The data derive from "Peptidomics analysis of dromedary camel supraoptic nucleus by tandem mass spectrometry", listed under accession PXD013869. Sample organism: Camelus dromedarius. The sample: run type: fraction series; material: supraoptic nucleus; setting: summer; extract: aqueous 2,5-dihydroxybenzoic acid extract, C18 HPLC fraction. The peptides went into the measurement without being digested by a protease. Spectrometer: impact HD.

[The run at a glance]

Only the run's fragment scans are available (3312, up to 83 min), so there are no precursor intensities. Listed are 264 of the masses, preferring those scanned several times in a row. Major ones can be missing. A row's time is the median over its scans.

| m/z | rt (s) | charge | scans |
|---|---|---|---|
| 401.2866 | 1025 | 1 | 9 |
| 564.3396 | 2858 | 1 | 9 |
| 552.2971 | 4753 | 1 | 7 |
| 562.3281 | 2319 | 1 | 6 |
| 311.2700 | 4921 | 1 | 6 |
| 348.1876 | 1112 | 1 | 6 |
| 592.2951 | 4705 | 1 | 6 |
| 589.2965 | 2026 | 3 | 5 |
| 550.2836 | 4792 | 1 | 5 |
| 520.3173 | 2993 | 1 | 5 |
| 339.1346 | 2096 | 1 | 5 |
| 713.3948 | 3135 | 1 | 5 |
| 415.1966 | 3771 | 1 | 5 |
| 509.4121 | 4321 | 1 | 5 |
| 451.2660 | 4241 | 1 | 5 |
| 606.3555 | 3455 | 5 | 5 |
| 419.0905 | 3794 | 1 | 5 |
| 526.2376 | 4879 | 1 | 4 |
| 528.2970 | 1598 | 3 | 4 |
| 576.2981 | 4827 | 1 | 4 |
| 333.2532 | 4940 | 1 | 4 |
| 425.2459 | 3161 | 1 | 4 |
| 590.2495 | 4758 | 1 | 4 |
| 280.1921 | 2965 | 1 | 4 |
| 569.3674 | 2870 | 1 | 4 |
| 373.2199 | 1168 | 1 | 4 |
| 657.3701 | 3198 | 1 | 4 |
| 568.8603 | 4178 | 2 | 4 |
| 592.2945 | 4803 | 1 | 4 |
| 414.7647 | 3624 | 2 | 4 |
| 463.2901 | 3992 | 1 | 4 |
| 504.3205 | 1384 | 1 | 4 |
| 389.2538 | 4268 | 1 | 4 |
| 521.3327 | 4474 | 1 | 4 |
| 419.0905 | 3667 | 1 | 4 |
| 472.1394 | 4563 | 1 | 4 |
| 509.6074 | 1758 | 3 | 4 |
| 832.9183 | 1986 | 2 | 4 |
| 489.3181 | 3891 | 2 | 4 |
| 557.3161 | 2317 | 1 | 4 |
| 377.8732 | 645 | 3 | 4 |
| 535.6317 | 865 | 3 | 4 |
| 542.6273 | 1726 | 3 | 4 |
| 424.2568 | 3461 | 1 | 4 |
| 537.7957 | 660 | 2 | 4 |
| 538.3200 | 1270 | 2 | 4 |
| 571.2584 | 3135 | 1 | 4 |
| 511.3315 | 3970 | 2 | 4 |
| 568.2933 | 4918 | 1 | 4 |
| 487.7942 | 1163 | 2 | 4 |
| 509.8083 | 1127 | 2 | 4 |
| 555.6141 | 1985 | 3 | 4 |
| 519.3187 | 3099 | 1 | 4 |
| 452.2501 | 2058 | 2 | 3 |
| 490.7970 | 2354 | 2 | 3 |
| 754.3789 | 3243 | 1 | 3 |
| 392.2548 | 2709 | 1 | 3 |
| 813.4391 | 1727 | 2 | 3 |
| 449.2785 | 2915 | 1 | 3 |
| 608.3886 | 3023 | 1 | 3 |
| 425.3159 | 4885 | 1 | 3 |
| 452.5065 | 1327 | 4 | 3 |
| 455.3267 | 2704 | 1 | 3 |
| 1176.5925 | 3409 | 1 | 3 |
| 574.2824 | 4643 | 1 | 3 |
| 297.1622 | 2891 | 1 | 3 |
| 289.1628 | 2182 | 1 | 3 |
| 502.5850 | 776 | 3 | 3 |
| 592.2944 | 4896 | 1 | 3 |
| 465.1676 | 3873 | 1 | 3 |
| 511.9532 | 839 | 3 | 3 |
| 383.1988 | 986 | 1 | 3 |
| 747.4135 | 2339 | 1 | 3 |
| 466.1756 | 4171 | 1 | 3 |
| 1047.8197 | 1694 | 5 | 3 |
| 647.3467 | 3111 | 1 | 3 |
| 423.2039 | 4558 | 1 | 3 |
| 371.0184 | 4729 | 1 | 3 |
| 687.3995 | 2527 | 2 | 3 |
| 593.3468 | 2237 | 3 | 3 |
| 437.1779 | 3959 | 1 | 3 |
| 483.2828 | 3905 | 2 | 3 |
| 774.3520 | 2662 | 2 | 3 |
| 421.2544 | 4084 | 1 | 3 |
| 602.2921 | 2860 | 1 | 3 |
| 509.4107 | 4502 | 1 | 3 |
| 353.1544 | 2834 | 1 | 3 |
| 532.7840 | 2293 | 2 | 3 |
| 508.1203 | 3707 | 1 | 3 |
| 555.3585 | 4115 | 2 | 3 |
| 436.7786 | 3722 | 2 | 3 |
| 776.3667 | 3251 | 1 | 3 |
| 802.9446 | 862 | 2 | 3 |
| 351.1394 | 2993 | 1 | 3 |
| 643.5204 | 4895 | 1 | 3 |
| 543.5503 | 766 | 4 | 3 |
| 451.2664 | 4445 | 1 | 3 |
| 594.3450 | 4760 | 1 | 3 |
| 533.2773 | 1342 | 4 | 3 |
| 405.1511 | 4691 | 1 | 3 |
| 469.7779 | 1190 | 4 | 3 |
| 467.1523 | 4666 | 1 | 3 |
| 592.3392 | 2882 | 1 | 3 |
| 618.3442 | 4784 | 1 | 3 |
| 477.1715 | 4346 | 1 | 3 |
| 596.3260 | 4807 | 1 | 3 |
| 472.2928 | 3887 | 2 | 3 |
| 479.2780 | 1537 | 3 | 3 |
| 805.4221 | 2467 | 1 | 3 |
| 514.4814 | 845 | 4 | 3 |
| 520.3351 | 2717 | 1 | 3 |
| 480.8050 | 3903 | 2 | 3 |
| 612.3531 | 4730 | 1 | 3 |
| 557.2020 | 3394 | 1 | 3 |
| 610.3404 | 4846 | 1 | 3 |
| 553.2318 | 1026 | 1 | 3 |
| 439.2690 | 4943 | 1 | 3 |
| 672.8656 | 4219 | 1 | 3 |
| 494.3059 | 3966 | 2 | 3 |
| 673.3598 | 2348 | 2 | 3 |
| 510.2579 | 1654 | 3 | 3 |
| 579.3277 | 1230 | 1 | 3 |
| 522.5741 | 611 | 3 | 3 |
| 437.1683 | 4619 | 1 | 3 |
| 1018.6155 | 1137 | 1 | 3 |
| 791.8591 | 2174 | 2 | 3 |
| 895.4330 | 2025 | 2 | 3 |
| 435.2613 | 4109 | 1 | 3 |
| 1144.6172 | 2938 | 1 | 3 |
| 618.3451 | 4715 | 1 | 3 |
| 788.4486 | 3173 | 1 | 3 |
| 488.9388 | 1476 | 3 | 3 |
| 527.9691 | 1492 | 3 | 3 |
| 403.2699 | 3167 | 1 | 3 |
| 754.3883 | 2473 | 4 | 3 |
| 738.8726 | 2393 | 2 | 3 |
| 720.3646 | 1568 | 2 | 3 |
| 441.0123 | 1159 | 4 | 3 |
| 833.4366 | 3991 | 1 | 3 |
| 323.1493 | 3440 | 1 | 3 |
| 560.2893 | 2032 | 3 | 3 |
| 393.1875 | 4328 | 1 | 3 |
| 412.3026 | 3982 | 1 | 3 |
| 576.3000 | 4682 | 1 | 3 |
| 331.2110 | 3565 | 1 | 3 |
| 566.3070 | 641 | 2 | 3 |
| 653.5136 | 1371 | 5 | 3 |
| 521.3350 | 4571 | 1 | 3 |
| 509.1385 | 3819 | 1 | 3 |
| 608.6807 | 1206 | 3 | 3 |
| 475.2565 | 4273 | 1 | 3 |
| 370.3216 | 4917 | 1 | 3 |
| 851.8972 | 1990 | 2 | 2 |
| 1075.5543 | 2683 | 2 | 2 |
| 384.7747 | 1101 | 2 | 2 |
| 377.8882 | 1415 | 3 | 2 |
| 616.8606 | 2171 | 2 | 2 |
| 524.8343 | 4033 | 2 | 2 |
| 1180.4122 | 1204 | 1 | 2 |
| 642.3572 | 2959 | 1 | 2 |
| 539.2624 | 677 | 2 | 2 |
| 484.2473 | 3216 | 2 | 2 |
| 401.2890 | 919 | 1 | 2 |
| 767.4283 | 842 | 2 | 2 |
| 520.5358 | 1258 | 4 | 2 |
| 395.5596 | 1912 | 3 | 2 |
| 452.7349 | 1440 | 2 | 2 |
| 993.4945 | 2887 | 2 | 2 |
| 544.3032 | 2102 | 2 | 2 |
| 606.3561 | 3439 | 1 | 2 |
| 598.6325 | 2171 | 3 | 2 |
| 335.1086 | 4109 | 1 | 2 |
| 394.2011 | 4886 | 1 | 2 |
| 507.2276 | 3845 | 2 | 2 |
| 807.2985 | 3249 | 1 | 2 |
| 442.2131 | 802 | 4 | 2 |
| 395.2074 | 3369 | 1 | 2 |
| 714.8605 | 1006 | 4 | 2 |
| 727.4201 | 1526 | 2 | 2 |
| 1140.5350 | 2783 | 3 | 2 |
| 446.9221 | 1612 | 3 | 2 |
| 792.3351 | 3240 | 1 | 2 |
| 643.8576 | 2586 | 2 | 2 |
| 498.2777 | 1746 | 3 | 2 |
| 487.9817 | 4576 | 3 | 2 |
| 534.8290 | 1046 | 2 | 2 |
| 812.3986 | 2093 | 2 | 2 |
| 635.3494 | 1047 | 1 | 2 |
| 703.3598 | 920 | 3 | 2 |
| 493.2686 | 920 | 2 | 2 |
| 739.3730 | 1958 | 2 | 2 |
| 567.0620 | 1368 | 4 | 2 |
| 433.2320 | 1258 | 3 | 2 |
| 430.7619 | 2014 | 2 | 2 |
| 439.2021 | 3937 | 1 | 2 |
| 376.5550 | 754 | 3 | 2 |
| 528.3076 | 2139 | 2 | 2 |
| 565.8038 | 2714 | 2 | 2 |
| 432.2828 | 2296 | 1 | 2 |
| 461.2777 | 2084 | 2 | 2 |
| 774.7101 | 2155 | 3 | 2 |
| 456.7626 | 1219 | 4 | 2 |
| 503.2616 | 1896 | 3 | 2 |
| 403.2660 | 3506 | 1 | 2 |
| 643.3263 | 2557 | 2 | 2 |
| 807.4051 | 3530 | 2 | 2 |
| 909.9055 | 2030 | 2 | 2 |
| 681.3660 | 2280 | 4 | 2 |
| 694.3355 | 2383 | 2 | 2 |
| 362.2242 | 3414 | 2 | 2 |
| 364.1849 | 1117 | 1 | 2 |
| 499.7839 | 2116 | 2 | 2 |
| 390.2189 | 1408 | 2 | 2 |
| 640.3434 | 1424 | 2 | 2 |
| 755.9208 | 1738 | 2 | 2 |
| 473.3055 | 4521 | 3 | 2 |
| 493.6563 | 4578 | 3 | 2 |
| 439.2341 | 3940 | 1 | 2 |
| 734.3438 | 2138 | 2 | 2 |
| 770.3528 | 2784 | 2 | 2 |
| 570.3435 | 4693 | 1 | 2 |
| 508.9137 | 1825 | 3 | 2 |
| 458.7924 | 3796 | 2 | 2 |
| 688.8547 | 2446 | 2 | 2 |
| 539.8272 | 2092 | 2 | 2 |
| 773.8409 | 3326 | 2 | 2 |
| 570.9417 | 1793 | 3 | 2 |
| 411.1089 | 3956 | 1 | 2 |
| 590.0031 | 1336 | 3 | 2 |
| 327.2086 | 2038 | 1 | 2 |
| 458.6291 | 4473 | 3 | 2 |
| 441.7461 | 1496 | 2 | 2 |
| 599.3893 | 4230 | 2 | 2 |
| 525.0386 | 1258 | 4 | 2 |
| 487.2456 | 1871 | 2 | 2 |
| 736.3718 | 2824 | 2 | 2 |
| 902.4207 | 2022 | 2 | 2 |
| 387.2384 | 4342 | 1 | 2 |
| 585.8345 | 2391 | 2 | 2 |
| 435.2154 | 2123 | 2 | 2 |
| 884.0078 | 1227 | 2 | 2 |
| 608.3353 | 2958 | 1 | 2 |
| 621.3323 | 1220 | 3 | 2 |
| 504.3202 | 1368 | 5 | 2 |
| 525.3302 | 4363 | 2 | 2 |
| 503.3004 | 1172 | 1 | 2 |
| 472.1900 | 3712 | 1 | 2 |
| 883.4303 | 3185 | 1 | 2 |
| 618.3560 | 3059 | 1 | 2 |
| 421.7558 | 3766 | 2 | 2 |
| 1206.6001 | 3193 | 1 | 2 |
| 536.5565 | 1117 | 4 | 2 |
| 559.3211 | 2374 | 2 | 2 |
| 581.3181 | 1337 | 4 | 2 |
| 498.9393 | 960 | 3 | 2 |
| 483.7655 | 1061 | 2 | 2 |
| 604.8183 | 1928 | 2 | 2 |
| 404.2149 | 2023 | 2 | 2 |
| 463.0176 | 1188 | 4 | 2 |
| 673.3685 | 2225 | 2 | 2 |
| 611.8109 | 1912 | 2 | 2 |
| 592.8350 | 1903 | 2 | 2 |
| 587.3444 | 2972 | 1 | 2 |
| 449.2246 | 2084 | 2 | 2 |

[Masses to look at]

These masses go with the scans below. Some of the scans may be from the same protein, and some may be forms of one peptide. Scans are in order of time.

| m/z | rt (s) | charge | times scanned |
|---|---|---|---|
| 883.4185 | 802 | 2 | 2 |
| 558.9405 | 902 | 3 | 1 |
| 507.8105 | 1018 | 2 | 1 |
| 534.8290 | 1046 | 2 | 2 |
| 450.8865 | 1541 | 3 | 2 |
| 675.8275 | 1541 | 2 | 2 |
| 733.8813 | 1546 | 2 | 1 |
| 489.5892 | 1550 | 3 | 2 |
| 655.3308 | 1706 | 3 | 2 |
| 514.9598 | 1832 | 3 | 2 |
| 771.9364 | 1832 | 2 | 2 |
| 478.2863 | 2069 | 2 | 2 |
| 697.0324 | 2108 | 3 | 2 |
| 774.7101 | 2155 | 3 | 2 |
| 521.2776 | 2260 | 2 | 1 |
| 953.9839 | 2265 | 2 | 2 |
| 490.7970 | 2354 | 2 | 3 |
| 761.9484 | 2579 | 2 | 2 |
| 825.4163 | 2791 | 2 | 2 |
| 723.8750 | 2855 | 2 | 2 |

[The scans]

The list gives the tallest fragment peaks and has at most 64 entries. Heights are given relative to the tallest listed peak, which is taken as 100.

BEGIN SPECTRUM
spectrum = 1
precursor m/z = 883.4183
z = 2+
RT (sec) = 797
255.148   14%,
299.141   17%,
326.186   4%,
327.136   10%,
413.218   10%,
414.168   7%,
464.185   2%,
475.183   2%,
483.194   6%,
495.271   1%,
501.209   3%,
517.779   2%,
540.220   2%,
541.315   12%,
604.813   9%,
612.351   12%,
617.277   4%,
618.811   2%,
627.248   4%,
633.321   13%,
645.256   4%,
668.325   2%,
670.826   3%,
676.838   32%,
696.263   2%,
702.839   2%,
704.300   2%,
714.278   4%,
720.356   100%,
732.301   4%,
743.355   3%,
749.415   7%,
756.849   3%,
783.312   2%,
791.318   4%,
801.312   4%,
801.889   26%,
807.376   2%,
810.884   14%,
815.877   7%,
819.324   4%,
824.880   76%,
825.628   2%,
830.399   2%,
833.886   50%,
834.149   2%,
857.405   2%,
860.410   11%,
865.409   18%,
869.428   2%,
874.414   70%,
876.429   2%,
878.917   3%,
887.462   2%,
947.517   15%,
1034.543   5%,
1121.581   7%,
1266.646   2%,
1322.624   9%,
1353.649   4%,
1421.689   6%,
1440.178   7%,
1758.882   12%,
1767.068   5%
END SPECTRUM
Match: YYSSGSSSPTHAKSAHV
How sure: confident
From: Claudin-11 (Claudin-11, A0A5N4EK57)
Peaks accounted for:
255.148 → y2
299.141 → a2
326.186 → y3
327.136 → b2
413.218 → y4
414.168 → b3
483.194 → b4-H2O
501.209 → b4
517.779 → y10 2+
540.220 → b5-H2O
541.315 → y5
604.813 → y12 2+
612.351 → y6
627.248 → b6-H2O
633.321 → y13 2+
645.256 → b6
676.838 → y14 2+
714.278 → b7-H2O
720.356 → y15 2+
749.415 → y7
791.318 → a8
801.312 → b8-H2O
801.889 → y16 2+
815.877 → b16-H2O 2+
819.324 → b8
824.880 → b16 2+
874.414 → precursor-H2O 2+
947.517 → y9
1034.543 → y10
1121.581 → y11
1421.689 → y15-H2O

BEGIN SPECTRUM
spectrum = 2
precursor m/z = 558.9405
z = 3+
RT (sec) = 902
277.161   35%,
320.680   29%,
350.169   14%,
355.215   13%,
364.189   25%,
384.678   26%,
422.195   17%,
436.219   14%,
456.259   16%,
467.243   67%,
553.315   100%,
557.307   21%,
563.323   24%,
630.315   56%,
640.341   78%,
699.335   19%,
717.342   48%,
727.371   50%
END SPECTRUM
Match: RFYYSSGSSSPTHAK
How sure: confident
From: Claudin-11 (Claudin-11, A0A5N4EK57)
Peaks accounted for:
277.161 → y5 2+
320.680 → y6 2+
350.169 → b5-H2O 2+
355.215 → y3
364.189 → y7 2+
422.195 → b7-H2O 2+
436.219 → y9 2+
456.259 → y4
467.243 → b3
553.315 → y5
630.315 → b4
640.341 → y6
699.335 → b5-H2O
717.342 → b5
727.371 → y7

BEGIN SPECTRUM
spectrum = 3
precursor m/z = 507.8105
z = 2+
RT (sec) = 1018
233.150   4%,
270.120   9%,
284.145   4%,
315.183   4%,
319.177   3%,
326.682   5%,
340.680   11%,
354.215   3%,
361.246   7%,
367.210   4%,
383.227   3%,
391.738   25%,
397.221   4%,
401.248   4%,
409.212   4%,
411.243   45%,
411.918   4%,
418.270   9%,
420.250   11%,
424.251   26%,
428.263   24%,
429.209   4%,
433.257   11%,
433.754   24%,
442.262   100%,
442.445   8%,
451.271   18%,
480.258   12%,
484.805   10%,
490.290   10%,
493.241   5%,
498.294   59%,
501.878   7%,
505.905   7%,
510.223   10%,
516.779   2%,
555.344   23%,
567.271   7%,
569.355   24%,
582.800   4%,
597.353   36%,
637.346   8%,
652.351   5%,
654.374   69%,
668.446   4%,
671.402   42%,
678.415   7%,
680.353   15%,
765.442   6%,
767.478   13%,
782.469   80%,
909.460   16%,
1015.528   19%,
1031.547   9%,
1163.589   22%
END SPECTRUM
Match: NIRNVGKTL
How sure: fairly confident
From: Small ribosomal subunit protein eS1 (RPS3A, A0A5N4EHT7)
Peaks accounted for:
233.150 → y2
319.177 → b6-NH3 2+
361.246 → y3
367.210 → b3-NH3
383.227 → b7-NH3 2+
391.738 → b7 2+
401.248 → y4-NH3
418.270 → y4
433.257 → b8-H2O 2+
433.754 → b8-NH3 2+
442.262 → b8 2+
569.355 → a5
597.353 → b5
637.346 → b6-NH3
654.374 → b6
765.442 → b7-NH3
782.469 → b7

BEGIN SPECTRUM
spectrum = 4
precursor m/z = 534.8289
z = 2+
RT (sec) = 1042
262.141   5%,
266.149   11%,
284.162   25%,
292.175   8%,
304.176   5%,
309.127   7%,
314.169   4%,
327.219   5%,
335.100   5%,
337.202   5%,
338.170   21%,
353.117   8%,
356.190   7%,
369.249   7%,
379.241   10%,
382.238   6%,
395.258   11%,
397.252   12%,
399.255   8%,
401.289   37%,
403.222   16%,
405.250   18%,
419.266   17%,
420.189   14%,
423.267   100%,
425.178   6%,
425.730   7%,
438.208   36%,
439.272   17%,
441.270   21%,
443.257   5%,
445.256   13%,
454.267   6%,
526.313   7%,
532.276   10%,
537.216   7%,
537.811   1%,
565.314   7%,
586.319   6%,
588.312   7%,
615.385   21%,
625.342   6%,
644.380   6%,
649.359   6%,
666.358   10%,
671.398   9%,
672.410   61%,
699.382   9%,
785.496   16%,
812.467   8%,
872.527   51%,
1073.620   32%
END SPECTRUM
Match: PVSIGPVGKSK
How sure: confident
From: Breast carcinoma-amplified sequence 1 (Cadr_000020963, A0A5N4CUX0)
Peaks accounted for:
266.149 → b3-H2O
284.162 → b3
369.249 → a4
379.241 → b4-H2O
397.252 → b4
419.266 → y4
454.267 → b5
526.313 → precursor-NH3 2+
615.385 → y6
672.410 → y7
785.496 → y8
872.527 → y9

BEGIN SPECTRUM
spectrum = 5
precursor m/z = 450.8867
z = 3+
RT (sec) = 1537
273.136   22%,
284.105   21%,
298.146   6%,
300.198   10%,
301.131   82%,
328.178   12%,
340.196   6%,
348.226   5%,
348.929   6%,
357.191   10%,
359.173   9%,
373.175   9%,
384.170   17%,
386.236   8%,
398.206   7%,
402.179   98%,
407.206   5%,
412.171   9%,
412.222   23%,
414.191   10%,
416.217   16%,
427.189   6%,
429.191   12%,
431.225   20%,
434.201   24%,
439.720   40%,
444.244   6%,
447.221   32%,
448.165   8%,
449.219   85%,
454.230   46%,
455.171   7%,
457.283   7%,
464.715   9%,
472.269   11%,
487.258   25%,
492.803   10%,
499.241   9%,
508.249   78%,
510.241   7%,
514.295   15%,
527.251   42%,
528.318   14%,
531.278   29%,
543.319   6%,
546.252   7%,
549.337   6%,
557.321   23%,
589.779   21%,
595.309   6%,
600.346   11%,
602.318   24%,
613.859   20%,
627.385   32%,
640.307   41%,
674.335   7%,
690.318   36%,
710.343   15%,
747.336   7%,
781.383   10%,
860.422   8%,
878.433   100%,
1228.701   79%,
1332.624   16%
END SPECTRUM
Match: ATYHPADKDYGL
How sure: confident
From: Protein phosphatase inhibitor 2 (Cadr_000000635, A0A5N4EKZ0)
Peaks accounted for:
384.170 → int TYH-H2O
402.179 → int TYH
412.222 → int PADK
434.201 → b8-NH3 2+
439.720 → y8 2+
499.241 → y9-H2O 2+
508.249 → y9 2+
527.251 → int PADKD
589.779 → y10 2+
595.309 → y5
640.307 → y11 2+
690.318 → int PADKDY
710.343 → y6
781.383 → y7
860.422 → y8-H2O
878.433 → y8

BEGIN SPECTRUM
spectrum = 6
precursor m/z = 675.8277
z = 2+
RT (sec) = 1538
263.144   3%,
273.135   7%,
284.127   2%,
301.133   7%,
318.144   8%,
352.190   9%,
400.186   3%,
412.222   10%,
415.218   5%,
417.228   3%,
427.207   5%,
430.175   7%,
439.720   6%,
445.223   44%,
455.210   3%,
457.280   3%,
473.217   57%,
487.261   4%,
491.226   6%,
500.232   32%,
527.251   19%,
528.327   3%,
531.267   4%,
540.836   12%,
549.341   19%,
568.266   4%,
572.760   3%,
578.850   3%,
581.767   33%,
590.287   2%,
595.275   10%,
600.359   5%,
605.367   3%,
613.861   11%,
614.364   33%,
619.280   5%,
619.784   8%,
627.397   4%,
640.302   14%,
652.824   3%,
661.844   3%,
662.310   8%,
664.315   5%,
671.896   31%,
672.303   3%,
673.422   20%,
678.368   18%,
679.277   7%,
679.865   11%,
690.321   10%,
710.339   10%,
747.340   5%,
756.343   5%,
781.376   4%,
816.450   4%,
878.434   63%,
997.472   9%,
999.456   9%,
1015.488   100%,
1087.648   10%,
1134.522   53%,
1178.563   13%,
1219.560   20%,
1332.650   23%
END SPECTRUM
Same neutral mass as scan 5, in a different charge state and at about the same time. Shared peaks include scan 5's y6, y7, y8, y8 2+ and y11 2+.
Match: ATYHPADKDYGL
How sure: confident
From: Protein phosphatase inhibitor 2 (Cadr_000000635, A0A5N4EKZ0)
Peaks accounted for:
273.135 → int YH-CO
284.127 → int PAD
301.133 → int YH
318.144 → b3-H2O
352.190 → y3
412.222 → int PADK
439.720 → y8 2+
445.223 → a4
455.210 → b4-H2O
473.217 → b4
491.226 → b9-H2O 2+
500.232 → b9 2+
527.251 → int PADKD
572.760 → b10-H2O 2+
581.767 → b10 2+
640.302 → y11 2+
690.321 → int PADKDY
710.339 → y6
756.343 → b7
781.376 → y7
878.434 → y8
997.472 → y9-H2O
999.456 → b9
1015.488 → y9
1178.563 → y10
1219.560 → b11

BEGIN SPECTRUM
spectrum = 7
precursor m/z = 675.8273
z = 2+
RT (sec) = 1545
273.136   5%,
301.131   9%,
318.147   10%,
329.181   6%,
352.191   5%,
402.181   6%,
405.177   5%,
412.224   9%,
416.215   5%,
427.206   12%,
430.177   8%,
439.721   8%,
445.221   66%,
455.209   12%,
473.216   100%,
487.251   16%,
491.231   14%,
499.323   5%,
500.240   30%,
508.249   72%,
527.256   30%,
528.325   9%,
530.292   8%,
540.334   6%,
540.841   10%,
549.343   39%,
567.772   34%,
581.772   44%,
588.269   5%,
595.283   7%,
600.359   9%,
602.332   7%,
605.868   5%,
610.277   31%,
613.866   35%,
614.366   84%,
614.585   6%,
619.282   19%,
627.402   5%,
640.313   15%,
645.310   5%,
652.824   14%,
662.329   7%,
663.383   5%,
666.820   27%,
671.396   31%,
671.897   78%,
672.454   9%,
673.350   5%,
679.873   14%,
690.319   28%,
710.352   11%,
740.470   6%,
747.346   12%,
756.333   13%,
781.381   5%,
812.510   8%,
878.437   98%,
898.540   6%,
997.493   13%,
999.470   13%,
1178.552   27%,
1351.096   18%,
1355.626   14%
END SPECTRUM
The same precursor as scan 6 and at about the same time. The peaks in common include scan 6's b10 2+, y3, y6, y7, y8, y8 2+, y10 and y11 2+.
Match: ATYHPADKDYGL
How sure: confident
From: Protein phosphatase inhibitor 2 (Cadr_000000635, A0A5N4EKZ0)
Peaks accounted for:
273.136 → int YH-CO
301.131 → int YH
318.147 → b3-H2O
352.191 → y3
402.181 → int TYH
412.224 → int PADK
439.721 → y8 2+
445.221 → a4
455.209 → b4-H2O
473.216 → b4
491.231 → b9-H2O 2+
500.240 → b9 2+
508.249 → y9 2+
527.256 → int PADKD
581.772 → b10 2+
610.277 → b11 2+
640.313 → y11 2+
666.820 → precursor-H2O 2+
690.319 → int PADKDY
710.352 → y6
756.333 → b7
781.381 → y7
878.437 → y8
997.493 → y9-H2O
999.470 → b9
1178.552 → y10

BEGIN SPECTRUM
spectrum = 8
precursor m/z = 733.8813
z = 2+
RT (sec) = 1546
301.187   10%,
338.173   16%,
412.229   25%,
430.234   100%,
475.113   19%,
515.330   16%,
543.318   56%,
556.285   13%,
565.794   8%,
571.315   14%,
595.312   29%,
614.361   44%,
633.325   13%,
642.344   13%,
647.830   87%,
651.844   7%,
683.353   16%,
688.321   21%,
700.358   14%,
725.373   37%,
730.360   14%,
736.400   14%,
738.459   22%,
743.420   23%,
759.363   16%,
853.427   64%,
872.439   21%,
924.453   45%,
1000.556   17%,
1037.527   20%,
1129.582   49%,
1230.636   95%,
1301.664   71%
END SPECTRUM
Match: TAKELAEEKETAF
How sure: confident
From: Malate dehydrogenase (Cadr_000018231, A0A5N4D7Q9)
Peaks accounted for:
301.187 → b3
338.173 → y3
412.229 → b4-H2O
430.234 → b4
515.330 → a5
543.318 → b5
556.285 → b10-H2O 2+
595.312 → y5
614.361 → b6
642.344 → b12-H2O 2+
647.830 → y11 2+
683.353 → y12 2+
725.373 → precursor-NH3 2+
872.439 → b8
924.453 → y8
1000.556 → b9
1037.527 → y9
1129.582 → b10
1230.636 → b11
1301.664 → b12

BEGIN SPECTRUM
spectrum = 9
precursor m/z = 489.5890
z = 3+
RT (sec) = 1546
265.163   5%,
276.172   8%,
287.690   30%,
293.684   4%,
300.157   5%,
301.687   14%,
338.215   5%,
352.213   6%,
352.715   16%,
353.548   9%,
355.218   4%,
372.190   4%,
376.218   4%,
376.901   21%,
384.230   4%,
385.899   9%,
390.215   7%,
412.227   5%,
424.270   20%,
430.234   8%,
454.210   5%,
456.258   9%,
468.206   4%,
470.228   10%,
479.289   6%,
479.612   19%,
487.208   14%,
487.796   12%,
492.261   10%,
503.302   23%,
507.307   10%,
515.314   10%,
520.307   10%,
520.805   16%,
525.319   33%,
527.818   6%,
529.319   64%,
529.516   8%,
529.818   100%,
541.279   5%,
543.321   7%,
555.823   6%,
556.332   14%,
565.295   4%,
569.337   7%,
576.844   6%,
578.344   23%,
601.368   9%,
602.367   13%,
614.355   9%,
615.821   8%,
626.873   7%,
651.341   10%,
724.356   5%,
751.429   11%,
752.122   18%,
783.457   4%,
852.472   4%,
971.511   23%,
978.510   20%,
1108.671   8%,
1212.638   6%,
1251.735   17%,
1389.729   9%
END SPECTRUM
The same neutral mass as scan 8, in a different charge state and at about the same time. The peaks in common include scan 8's b4, b5 and b6.
Match: TAKELAEEKETAF
How sure: fairly confident
From: Malate dehydrogenase (Cadr_000018231, A0A5N4D7Q9)
Peaks accounted for:
412.227 → b4-H2O
430.234 → b4
454.210 → y8-NH3 2+
492.261 → b9-NH3 2+
543.321 → b5
565.295 → b10 2+
614.355 → b6
615.821 → b11 2+
651.341 → b12 2+
724.356 → y6
1212.638 → b11-H2O

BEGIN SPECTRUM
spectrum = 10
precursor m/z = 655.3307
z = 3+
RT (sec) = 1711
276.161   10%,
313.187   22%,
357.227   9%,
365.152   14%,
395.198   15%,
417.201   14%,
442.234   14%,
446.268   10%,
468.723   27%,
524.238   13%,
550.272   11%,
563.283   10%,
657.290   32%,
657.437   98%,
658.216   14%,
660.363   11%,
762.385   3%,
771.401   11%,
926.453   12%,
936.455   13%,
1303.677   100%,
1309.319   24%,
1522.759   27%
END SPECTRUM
Match: IAQESEIEKPIDSETKM(ox)
How sure: fairly confident
From: Amino acid transporter (Cadr_000004080, A0A5N4ECJ4)
Peaks accounted for:
313.187 → b3
395.198 → y3
442.234 → b4
468.723 → y8 2+
524.238 → y4
563.283 → b10 2+
771.401 → b7
936.455 → y8
1522.759 → y13

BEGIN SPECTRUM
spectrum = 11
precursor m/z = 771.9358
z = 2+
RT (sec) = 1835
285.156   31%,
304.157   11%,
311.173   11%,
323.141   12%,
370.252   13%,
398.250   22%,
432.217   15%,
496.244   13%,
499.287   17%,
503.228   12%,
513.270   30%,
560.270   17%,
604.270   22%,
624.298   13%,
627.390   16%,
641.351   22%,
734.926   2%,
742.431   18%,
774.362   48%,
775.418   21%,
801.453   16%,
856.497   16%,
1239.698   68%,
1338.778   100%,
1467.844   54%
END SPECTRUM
Match: (ac)-ASKGLKDLKQQVEG
How sure: confident
From: Adipogenesis regulatory factor (Cadr_000009002, A0A5N4DJ89)
Peaks accounted for:
304.157 → y3
311.173 → b3-H2O
370.252 → int LKQ
432.217 → y4
499.287 → b5
560.270 → y5
627.390 → b6
742.431 → b7
801.453 → y7
1239.698 → b11
1338.778 → b12
1467.844 → b13

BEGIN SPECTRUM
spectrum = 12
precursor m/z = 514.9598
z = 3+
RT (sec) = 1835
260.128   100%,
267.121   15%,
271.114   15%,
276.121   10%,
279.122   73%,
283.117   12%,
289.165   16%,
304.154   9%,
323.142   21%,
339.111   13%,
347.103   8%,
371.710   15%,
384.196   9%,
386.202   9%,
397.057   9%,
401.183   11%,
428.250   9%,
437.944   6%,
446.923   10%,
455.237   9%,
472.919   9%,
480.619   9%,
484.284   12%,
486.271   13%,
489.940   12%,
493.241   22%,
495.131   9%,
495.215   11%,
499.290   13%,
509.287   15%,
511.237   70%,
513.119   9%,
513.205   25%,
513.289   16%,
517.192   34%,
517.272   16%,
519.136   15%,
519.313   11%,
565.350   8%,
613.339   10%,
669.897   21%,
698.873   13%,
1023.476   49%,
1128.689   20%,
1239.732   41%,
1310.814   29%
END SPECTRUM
Match: (ac)-ASKGLKDLKQQVEG
How sure: fairly confident
From: Adipogenesis regulatory factor (Cadr_000009002, A0A5N4DJ89)
Peaks accounted for:
304.154 → y3
371.710 → b7 2+
386.202 → b4
428.250 → b8 2+
499.290 → b5
509.287 → precursor-NH3 3+
669.897 → b12 2+
1239.732 → b11

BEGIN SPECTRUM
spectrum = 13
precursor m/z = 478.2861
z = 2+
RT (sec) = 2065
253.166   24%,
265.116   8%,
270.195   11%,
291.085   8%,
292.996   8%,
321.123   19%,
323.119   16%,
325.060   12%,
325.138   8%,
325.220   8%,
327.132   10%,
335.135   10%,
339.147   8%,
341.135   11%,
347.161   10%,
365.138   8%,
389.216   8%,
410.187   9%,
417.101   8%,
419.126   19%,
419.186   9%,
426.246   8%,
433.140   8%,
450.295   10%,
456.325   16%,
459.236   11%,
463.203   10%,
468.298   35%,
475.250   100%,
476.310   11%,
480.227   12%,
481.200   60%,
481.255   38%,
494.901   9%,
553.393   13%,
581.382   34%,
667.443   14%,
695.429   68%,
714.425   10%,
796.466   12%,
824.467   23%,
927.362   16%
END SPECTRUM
Match: LRPTLNEL
How sure: confident
From: Cytochrome c oxidase subunit 5A, mitochondrial (Cadr_000026260, A0A5N4CDW6)
Peaks accounted for:
253.166 → b2-NH3
270.195 → b2
468.298 → b4
553.393 → a5
581.382 → b5
695.429 → b6
796.466 → a7
824.467 → b7

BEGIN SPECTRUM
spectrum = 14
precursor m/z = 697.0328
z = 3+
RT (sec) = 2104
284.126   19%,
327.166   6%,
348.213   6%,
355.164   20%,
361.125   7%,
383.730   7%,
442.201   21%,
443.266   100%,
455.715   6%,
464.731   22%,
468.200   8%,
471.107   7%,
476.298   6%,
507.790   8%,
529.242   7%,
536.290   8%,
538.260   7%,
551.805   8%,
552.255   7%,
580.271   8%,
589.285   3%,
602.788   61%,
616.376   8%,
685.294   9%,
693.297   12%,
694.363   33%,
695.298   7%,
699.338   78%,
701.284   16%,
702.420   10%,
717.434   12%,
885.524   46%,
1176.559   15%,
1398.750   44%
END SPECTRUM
Match: PADASGTEKAFEPATGRVIAT
How sure: fairly confident
From: 4-trimethylaminobutyraldehyde dehydrogenase (Cadr_000024465, A0A5N4CPD6)
Peaks accounted for:
284.126 → b3
327.166 → a4
355.164 → b4
442.201 → b5
443.266 → y9 2+
455.715 → b10-H2O 2+
464.731 → b10 2+
507.790 → y10 2+
538.260 → b11 2+
602.788 → b12 2+
616.376 → y6
717.434 → y7
885.524 → y9

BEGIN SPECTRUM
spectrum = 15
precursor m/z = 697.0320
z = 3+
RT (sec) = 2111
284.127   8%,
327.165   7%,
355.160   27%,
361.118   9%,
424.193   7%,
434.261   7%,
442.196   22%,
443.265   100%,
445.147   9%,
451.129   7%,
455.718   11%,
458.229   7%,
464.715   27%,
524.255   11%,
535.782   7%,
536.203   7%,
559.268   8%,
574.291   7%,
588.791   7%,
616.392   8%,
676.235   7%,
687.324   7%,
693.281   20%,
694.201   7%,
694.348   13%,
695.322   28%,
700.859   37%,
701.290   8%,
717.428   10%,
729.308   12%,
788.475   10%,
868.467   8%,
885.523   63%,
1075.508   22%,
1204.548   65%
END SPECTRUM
The same precursor as scan 14 and at about the same time. Recurring here: scan 14's b3, b4, b5, y7, y9 and y9 2+.
Match: PADASGTEKAFEPATGRVIAT
How sure: confident
From: 4-trimethylaminobutyraldehyde dehydrogenase (Cadr_000024465, A0A5N4CPD6)
Peaks accounted for:
284.127 → b3
327.165 → a4
355.160 → b4
424.193 → b5-H2O
434.261 → y9-H2O 2+
442.196 → b5
443.265 → y9 2+
455.718 → b10-H2O 2+
464.715 → b10 2+
616.392 → y6
717.428 → y7
729.308 → b8
788.475 → y8
885.523 → y9
1075.508 → b11
1204.548 → b12

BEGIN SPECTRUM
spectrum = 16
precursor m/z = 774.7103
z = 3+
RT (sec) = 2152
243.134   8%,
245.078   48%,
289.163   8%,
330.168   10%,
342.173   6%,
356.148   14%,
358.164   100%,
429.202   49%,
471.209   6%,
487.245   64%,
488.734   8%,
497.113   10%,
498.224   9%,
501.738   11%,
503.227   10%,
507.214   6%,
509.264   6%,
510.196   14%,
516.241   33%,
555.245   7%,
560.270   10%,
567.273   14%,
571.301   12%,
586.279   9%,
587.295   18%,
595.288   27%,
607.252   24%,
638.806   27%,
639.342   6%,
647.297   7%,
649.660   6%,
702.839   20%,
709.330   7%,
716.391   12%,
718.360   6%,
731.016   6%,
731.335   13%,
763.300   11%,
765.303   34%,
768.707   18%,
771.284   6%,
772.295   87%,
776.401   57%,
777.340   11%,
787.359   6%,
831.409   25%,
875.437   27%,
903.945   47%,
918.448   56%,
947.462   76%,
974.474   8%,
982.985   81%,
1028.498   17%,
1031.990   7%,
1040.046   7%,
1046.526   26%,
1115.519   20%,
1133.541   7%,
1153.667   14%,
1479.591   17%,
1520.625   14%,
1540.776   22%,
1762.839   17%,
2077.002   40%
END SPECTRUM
Match: DEIASGFRQGGASQSDKTPEEL
How sure: confident
From: Solute carrier family 2, facilitated glucose transporter member 1 (Cadr_000013761, A0A5N4DD46)
Peaks accounted for:
243.134 → y2-H2O
245.078 → b2
330.168 → a3
356.148 → int PEE
358.164 → b3
429.202 → b4
487.245 → y4
498.224 → b5-H2O
516.241 → b5
555.245 → b6-H2O
567.273 → y10 2+
586.279 → b12-H2O 2+
595.288 → b12 2+
638.806 → b13 2+
702.839 → b14 2+
716.391 → y6
768.707 → precursor-H2O 3+
831.409 → y7
875.437 → y16 2+
903.945 → y17 2+
918.448 → y8
947.462 → y18 2+
974.474 → y19-NH3 2+
982.985 → y19 2+
1028.498 → y9-H2O
1046.526 → y9
1115.519 → y10-H2O
1133.541 → y10

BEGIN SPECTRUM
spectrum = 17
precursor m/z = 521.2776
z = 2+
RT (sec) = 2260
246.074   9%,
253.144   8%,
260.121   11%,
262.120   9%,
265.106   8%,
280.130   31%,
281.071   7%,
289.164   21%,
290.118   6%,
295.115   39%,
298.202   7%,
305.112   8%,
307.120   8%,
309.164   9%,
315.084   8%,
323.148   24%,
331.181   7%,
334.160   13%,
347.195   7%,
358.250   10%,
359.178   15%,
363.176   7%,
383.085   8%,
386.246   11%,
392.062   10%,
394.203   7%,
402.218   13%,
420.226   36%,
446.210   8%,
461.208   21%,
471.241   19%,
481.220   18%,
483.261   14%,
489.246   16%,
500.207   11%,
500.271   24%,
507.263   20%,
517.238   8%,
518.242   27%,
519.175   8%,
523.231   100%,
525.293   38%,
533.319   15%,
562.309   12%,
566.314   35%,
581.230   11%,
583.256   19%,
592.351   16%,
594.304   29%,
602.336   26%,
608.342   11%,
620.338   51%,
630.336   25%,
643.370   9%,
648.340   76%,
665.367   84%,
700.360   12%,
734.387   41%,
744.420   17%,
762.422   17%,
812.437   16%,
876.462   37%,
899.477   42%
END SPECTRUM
Match: AASFGKSINF
How sure: confident
From: Dihydrolipoyl dehydrogenase (Cadr_000007787, A0A5N4DYT5)
Peaks accounted for:
262.120 → y2-H2O
280.130 → y2
359.178 → b4-H2O
386.246 → int GKSI
420.226 → int SFGK
562.309 → b6
608.342 → y5
648.340 → y6-NH3
665.367 → y6
744.420 → b8-H2O
762.422 → b8
812.437 → y7
876.462 → b9
899.477 → y8

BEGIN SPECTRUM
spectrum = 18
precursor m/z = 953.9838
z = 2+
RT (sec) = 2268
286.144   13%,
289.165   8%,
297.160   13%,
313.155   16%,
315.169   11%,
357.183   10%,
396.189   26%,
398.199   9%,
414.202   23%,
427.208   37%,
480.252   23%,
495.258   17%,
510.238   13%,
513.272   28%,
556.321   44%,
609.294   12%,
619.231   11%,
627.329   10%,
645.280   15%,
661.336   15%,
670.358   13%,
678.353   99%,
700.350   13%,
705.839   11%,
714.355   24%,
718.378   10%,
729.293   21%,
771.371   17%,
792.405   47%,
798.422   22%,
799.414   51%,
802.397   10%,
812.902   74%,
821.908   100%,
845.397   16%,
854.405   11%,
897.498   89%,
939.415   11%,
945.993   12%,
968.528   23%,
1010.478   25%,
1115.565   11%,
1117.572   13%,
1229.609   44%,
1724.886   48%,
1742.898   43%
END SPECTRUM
Match: IGDAAKNQVAM(ox)NPTNTVF
How sure: confident
From: Heat shock cognate 71 kDa protein (Cadr_000028839, A0A5N4C878)
Peaks accounted for:
286.144 → b3
297.160 → int NTV-H2O
313.155 → int NPT
315.169 → int NTV
357.183 → b4
414.202 → int PTNT
480.252 → y4
513.272 → int PTNTV
556.321 → b6
661.336 → y6-NH3
670.358 → b7
678.353 → y6
705.839 → b14-NH3 2+
714.355 → b14 2+
771.371 → b15 2+
792.405 → y7
798.422 → b8
802.397 → y15-H2O 2+
812.902 → b16-H2O 2+
821.908 → b16 2+
897.498 → b9
968.528 → b10
1010.478 → y9
1115.565 → b11
1229.609 → b12

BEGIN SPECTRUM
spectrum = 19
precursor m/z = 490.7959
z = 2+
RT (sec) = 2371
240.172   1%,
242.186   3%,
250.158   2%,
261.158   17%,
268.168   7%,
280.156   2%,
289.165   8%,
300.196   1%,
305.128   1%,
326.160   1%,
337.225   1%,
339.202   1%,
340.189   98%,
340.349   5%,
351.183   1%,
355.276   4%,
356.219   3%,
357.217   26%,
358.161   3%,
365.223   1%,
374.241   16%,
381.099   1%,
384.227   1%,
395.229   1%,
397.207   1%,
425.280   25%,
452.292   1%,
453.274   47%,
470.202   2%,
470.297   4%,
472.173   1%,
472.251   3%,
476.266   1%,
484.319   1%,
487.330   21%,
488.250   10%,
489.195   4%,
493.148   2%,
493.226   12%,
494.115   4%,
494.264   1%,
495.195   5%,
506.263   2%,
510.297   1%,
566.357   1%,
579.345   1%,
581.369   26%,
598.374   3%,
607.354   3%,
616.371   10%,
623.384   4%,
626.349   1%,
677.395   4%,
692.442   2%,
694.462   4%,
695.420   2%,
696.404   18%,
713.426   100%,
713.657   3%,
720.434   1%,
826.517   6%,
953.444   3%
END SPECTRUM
Match: GPIPELLKN
How sure: fairly confident
From: Cathepsin D (Cadr_000030493, A0A5N4BY99)
Peaks accounted for:
240.172 → a3
242.186 → int LK
250.158 → b3-H2O
261.158 → y2
268.168 → b3
337.225 → a4
340.189 → int IPE
355.276 → int LLK
356.219 → int ELL
357.217 → y6 2+
365.223 → b4
374.241 → y3
453.274 → y8-H2O 2+
470.297 → y4-NH3
484.319 → int ELLK
487.330 → y4
494.264 → b5
581.369 → int PELLK
607.354 → b6
616.371 → y5
692.442 → a7
695.420 → y6-H2O
696.404 → y6-NH3
713.426 → y6
720.434 → b7
826.517 → y7

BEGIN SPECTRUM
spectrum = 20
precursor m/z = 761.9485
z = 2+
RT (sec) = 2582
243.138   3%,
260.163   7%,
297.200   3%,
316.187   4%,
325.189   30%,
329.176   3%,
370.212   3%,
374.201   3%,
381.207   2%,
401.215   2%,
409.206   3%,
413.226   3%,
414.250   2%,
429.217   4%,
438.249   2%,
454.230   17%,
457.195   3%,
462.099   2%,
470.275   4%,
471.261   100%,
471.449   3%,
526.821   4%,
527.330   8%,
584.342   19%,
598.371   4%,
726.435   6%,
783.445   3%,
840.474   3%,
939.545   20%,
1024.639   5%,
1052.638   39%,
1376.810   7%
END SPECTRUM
Match: GRVTIAQGGVLPNIQ
How sure: confident
From: Histone H2A (Cadr_000005098, A0A5N4ECK2)
Peaks accounted for:
243.138 → y2-NH3
260.163 → y2
325.189 → int LPN
370.212 → int IAQG
374.201 → y3
414.250 → b4
454.230 → y4-NH3
470.275 → b10 2+
471.261 → y4
526.821 → b11 2+
527.330 → b5
584.342 → y5
598.371 → b6
726.435 → b7
783.445 → b8
840.474 → b9
939.545 → b10
1024.639 → a11
1052.638 → b11
1376.810 → b14

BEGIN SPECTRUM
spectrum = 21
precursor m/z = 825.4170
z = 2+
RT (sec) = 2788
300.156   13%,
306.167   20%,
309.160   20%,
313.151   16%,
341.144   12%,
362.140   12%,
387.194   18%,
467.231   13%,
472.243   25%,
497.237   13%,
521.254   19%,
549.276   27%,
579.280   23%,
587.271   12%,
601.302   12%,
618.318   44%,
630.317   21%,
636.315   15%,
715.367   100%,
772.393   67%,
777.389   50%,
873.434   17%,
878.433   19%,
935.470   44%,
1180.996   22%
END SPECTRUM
Match: DALSKDFTGPPNTSSL
How sure: confident
From: Calpastatin (Cadr_000004424, A0A5N4EBZ4)
Peaks accounted for:
300.156 → b3
306.167 → y3
309.160 → int PPN
313.151 → int PNT
387.194 → b4
497.237 → int PPNTS
521.254 → y5
601.302 → y6-NH3
618.318 → y6
630.317 → b6
715.367 → y7
772.393 → y8
777.389 → b7
873.434 → y9
878.433 → b8
935.470 → b9

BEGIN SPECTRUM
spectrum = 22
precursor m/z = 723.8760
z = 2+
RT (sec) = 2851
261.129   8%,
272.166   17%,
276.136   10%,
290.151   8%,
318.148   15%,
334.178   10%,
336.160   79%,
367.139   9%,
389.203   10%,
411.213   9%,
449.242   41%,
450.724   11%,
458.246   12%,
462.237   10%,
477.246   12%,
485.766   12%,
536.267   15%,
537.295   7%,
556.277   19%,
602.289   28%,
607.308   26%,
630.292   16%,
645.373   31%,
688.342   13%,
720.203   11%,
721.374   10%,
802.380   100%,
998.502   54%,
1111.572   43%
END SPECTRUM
Match: (ac)-STARTENPVIM(ox)GL
How sure: fairly confident
From: Probable ATP-dependent RNA helicase DDX6 (Cadr_000028896, A0A5N4C7X0)
Peaks accounted for:
261.129 → int IM(ox)
272.166 → y3-CH4SO
318.148 → y3-H2O
336.160 → y3
449.242 → y4
458.246 → b4
556.277 → b10 2+
645.373 → y6
688.342 → b6
802.380 → b7
998.502 → b9
1111.572 → b10

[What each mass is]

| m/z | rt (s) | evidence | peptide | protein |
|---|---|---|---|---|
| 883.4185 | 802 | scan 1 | YYSSGSSSPTHAKSAHV | Claudin-11 |
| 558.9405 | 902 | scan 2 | RFYYSSGSSSPTHAK | Claudin-11 |
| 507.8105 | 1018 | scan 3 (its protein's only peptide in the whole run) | NIRNVGKTL | RPS3A (rests on one peptide) |
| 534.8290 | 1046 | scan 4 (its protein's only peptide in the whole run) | PVSIGPVGKSK | Breast carcinoma-amplified sequence 1 (A0A5N4CUX0) (rests on one peptide) |
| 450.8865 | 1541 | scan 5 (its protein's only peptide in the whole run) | ATYHPADKDYGL | Protein phosphatase inhibitor 2 (A0A5N4EKZ0) (rests on one peptide) |
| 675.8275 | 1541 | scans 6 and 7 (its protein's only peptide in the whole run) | ATYHPADKDYGL | Protein phosphatase inhibitor 2 (A0A5N4EKZ0) (rests on one peptide) |
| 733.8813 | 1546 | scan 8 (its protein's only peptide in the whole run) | TAKELAEEKETAF | Malate dehydrogenase (A0A5N4D7Q9) (rests on one peptide) |
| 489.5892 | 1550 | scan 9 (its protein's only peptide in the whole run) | TAKELAEEKETAF | Malate dehydrogenase (A0A5N4D7Q9) (rests on one peptide) |
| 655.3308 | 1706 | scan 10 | IAQESEIEKPIDSETKM(ox) | Amino acid transporter (A0A5N4ECJ4) |
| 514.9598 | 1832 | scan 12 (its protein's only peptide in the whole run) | (ac)-ASKGLKDLKQQVEG | Adipogenesis regulatory factor (A0A5N4DJ89) (rests on one peptide) |
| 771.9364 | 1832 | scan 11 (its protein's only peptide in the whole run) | (ac)-ASKGLKDLKQQVEG | Adipogenesis regulatory factor (A0A5N4DJ89) (rests on one peptide) |
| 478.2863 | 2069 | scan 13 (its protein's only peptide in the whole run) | LRPTLNEL | Cytochrome c oxidase subunit 5A, mitochondrial (A0A5N4CDW6) (rests on one peptide) |
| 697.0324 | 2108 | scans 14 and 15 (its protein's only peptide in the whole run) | PADASGTEKAFEPATGRVIAT | 4-trimethylaminobutyraldehyde dehydrogenase (A0A5N4CPD6) (rests on one peptide) |
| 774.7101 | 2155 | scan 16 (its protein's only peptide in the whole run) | DEIASGFRQGGASQSDKTPEEL | Solute carrier family 2, facilitated glucose transporter member 1 (A0A5N4DD46) (rests on one peptide) |
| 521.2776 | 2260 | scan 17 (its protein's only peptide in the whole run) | AASFGKSINF | Dihydrolipoyl dehydrogenase (A0A5N4DYT5) (rests on one peptide) |
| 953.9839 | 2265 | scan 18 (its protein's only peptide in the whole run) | IGDAAKNQVAM(ox)NPTNTVF | Heat shock cognate 71 kDa protein (A0A5N4C878) (rests on one peptide) |
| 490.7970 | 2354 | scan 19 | GPIPELLKN | Cathepsin D (A0A5N4BY99) |
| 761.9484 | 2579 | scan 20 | GRVTIAQGGVLPNIQ | Histone H2A (A0A5N4ECK2) |
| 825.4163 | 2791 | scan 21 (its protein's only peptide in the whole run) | DALSKDFTGPPNTSSL | Calpastatin (A0A5N4EBZ4) (rests on one peptide) |
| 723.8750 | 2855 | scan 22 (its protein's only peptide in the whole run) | (ac)-STARTENPVIM(ox)GL | Probable ATP-dependent RNA helicase DDX6 (A0A5N4C7X0) (rests on one peptide) |

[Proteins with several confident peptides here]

- Scans 1 and 2: 2 peptides of Claudin-11 (Claudin-11, A0A5N4EK57). These scans cover residues 266-284 of its 284 residues.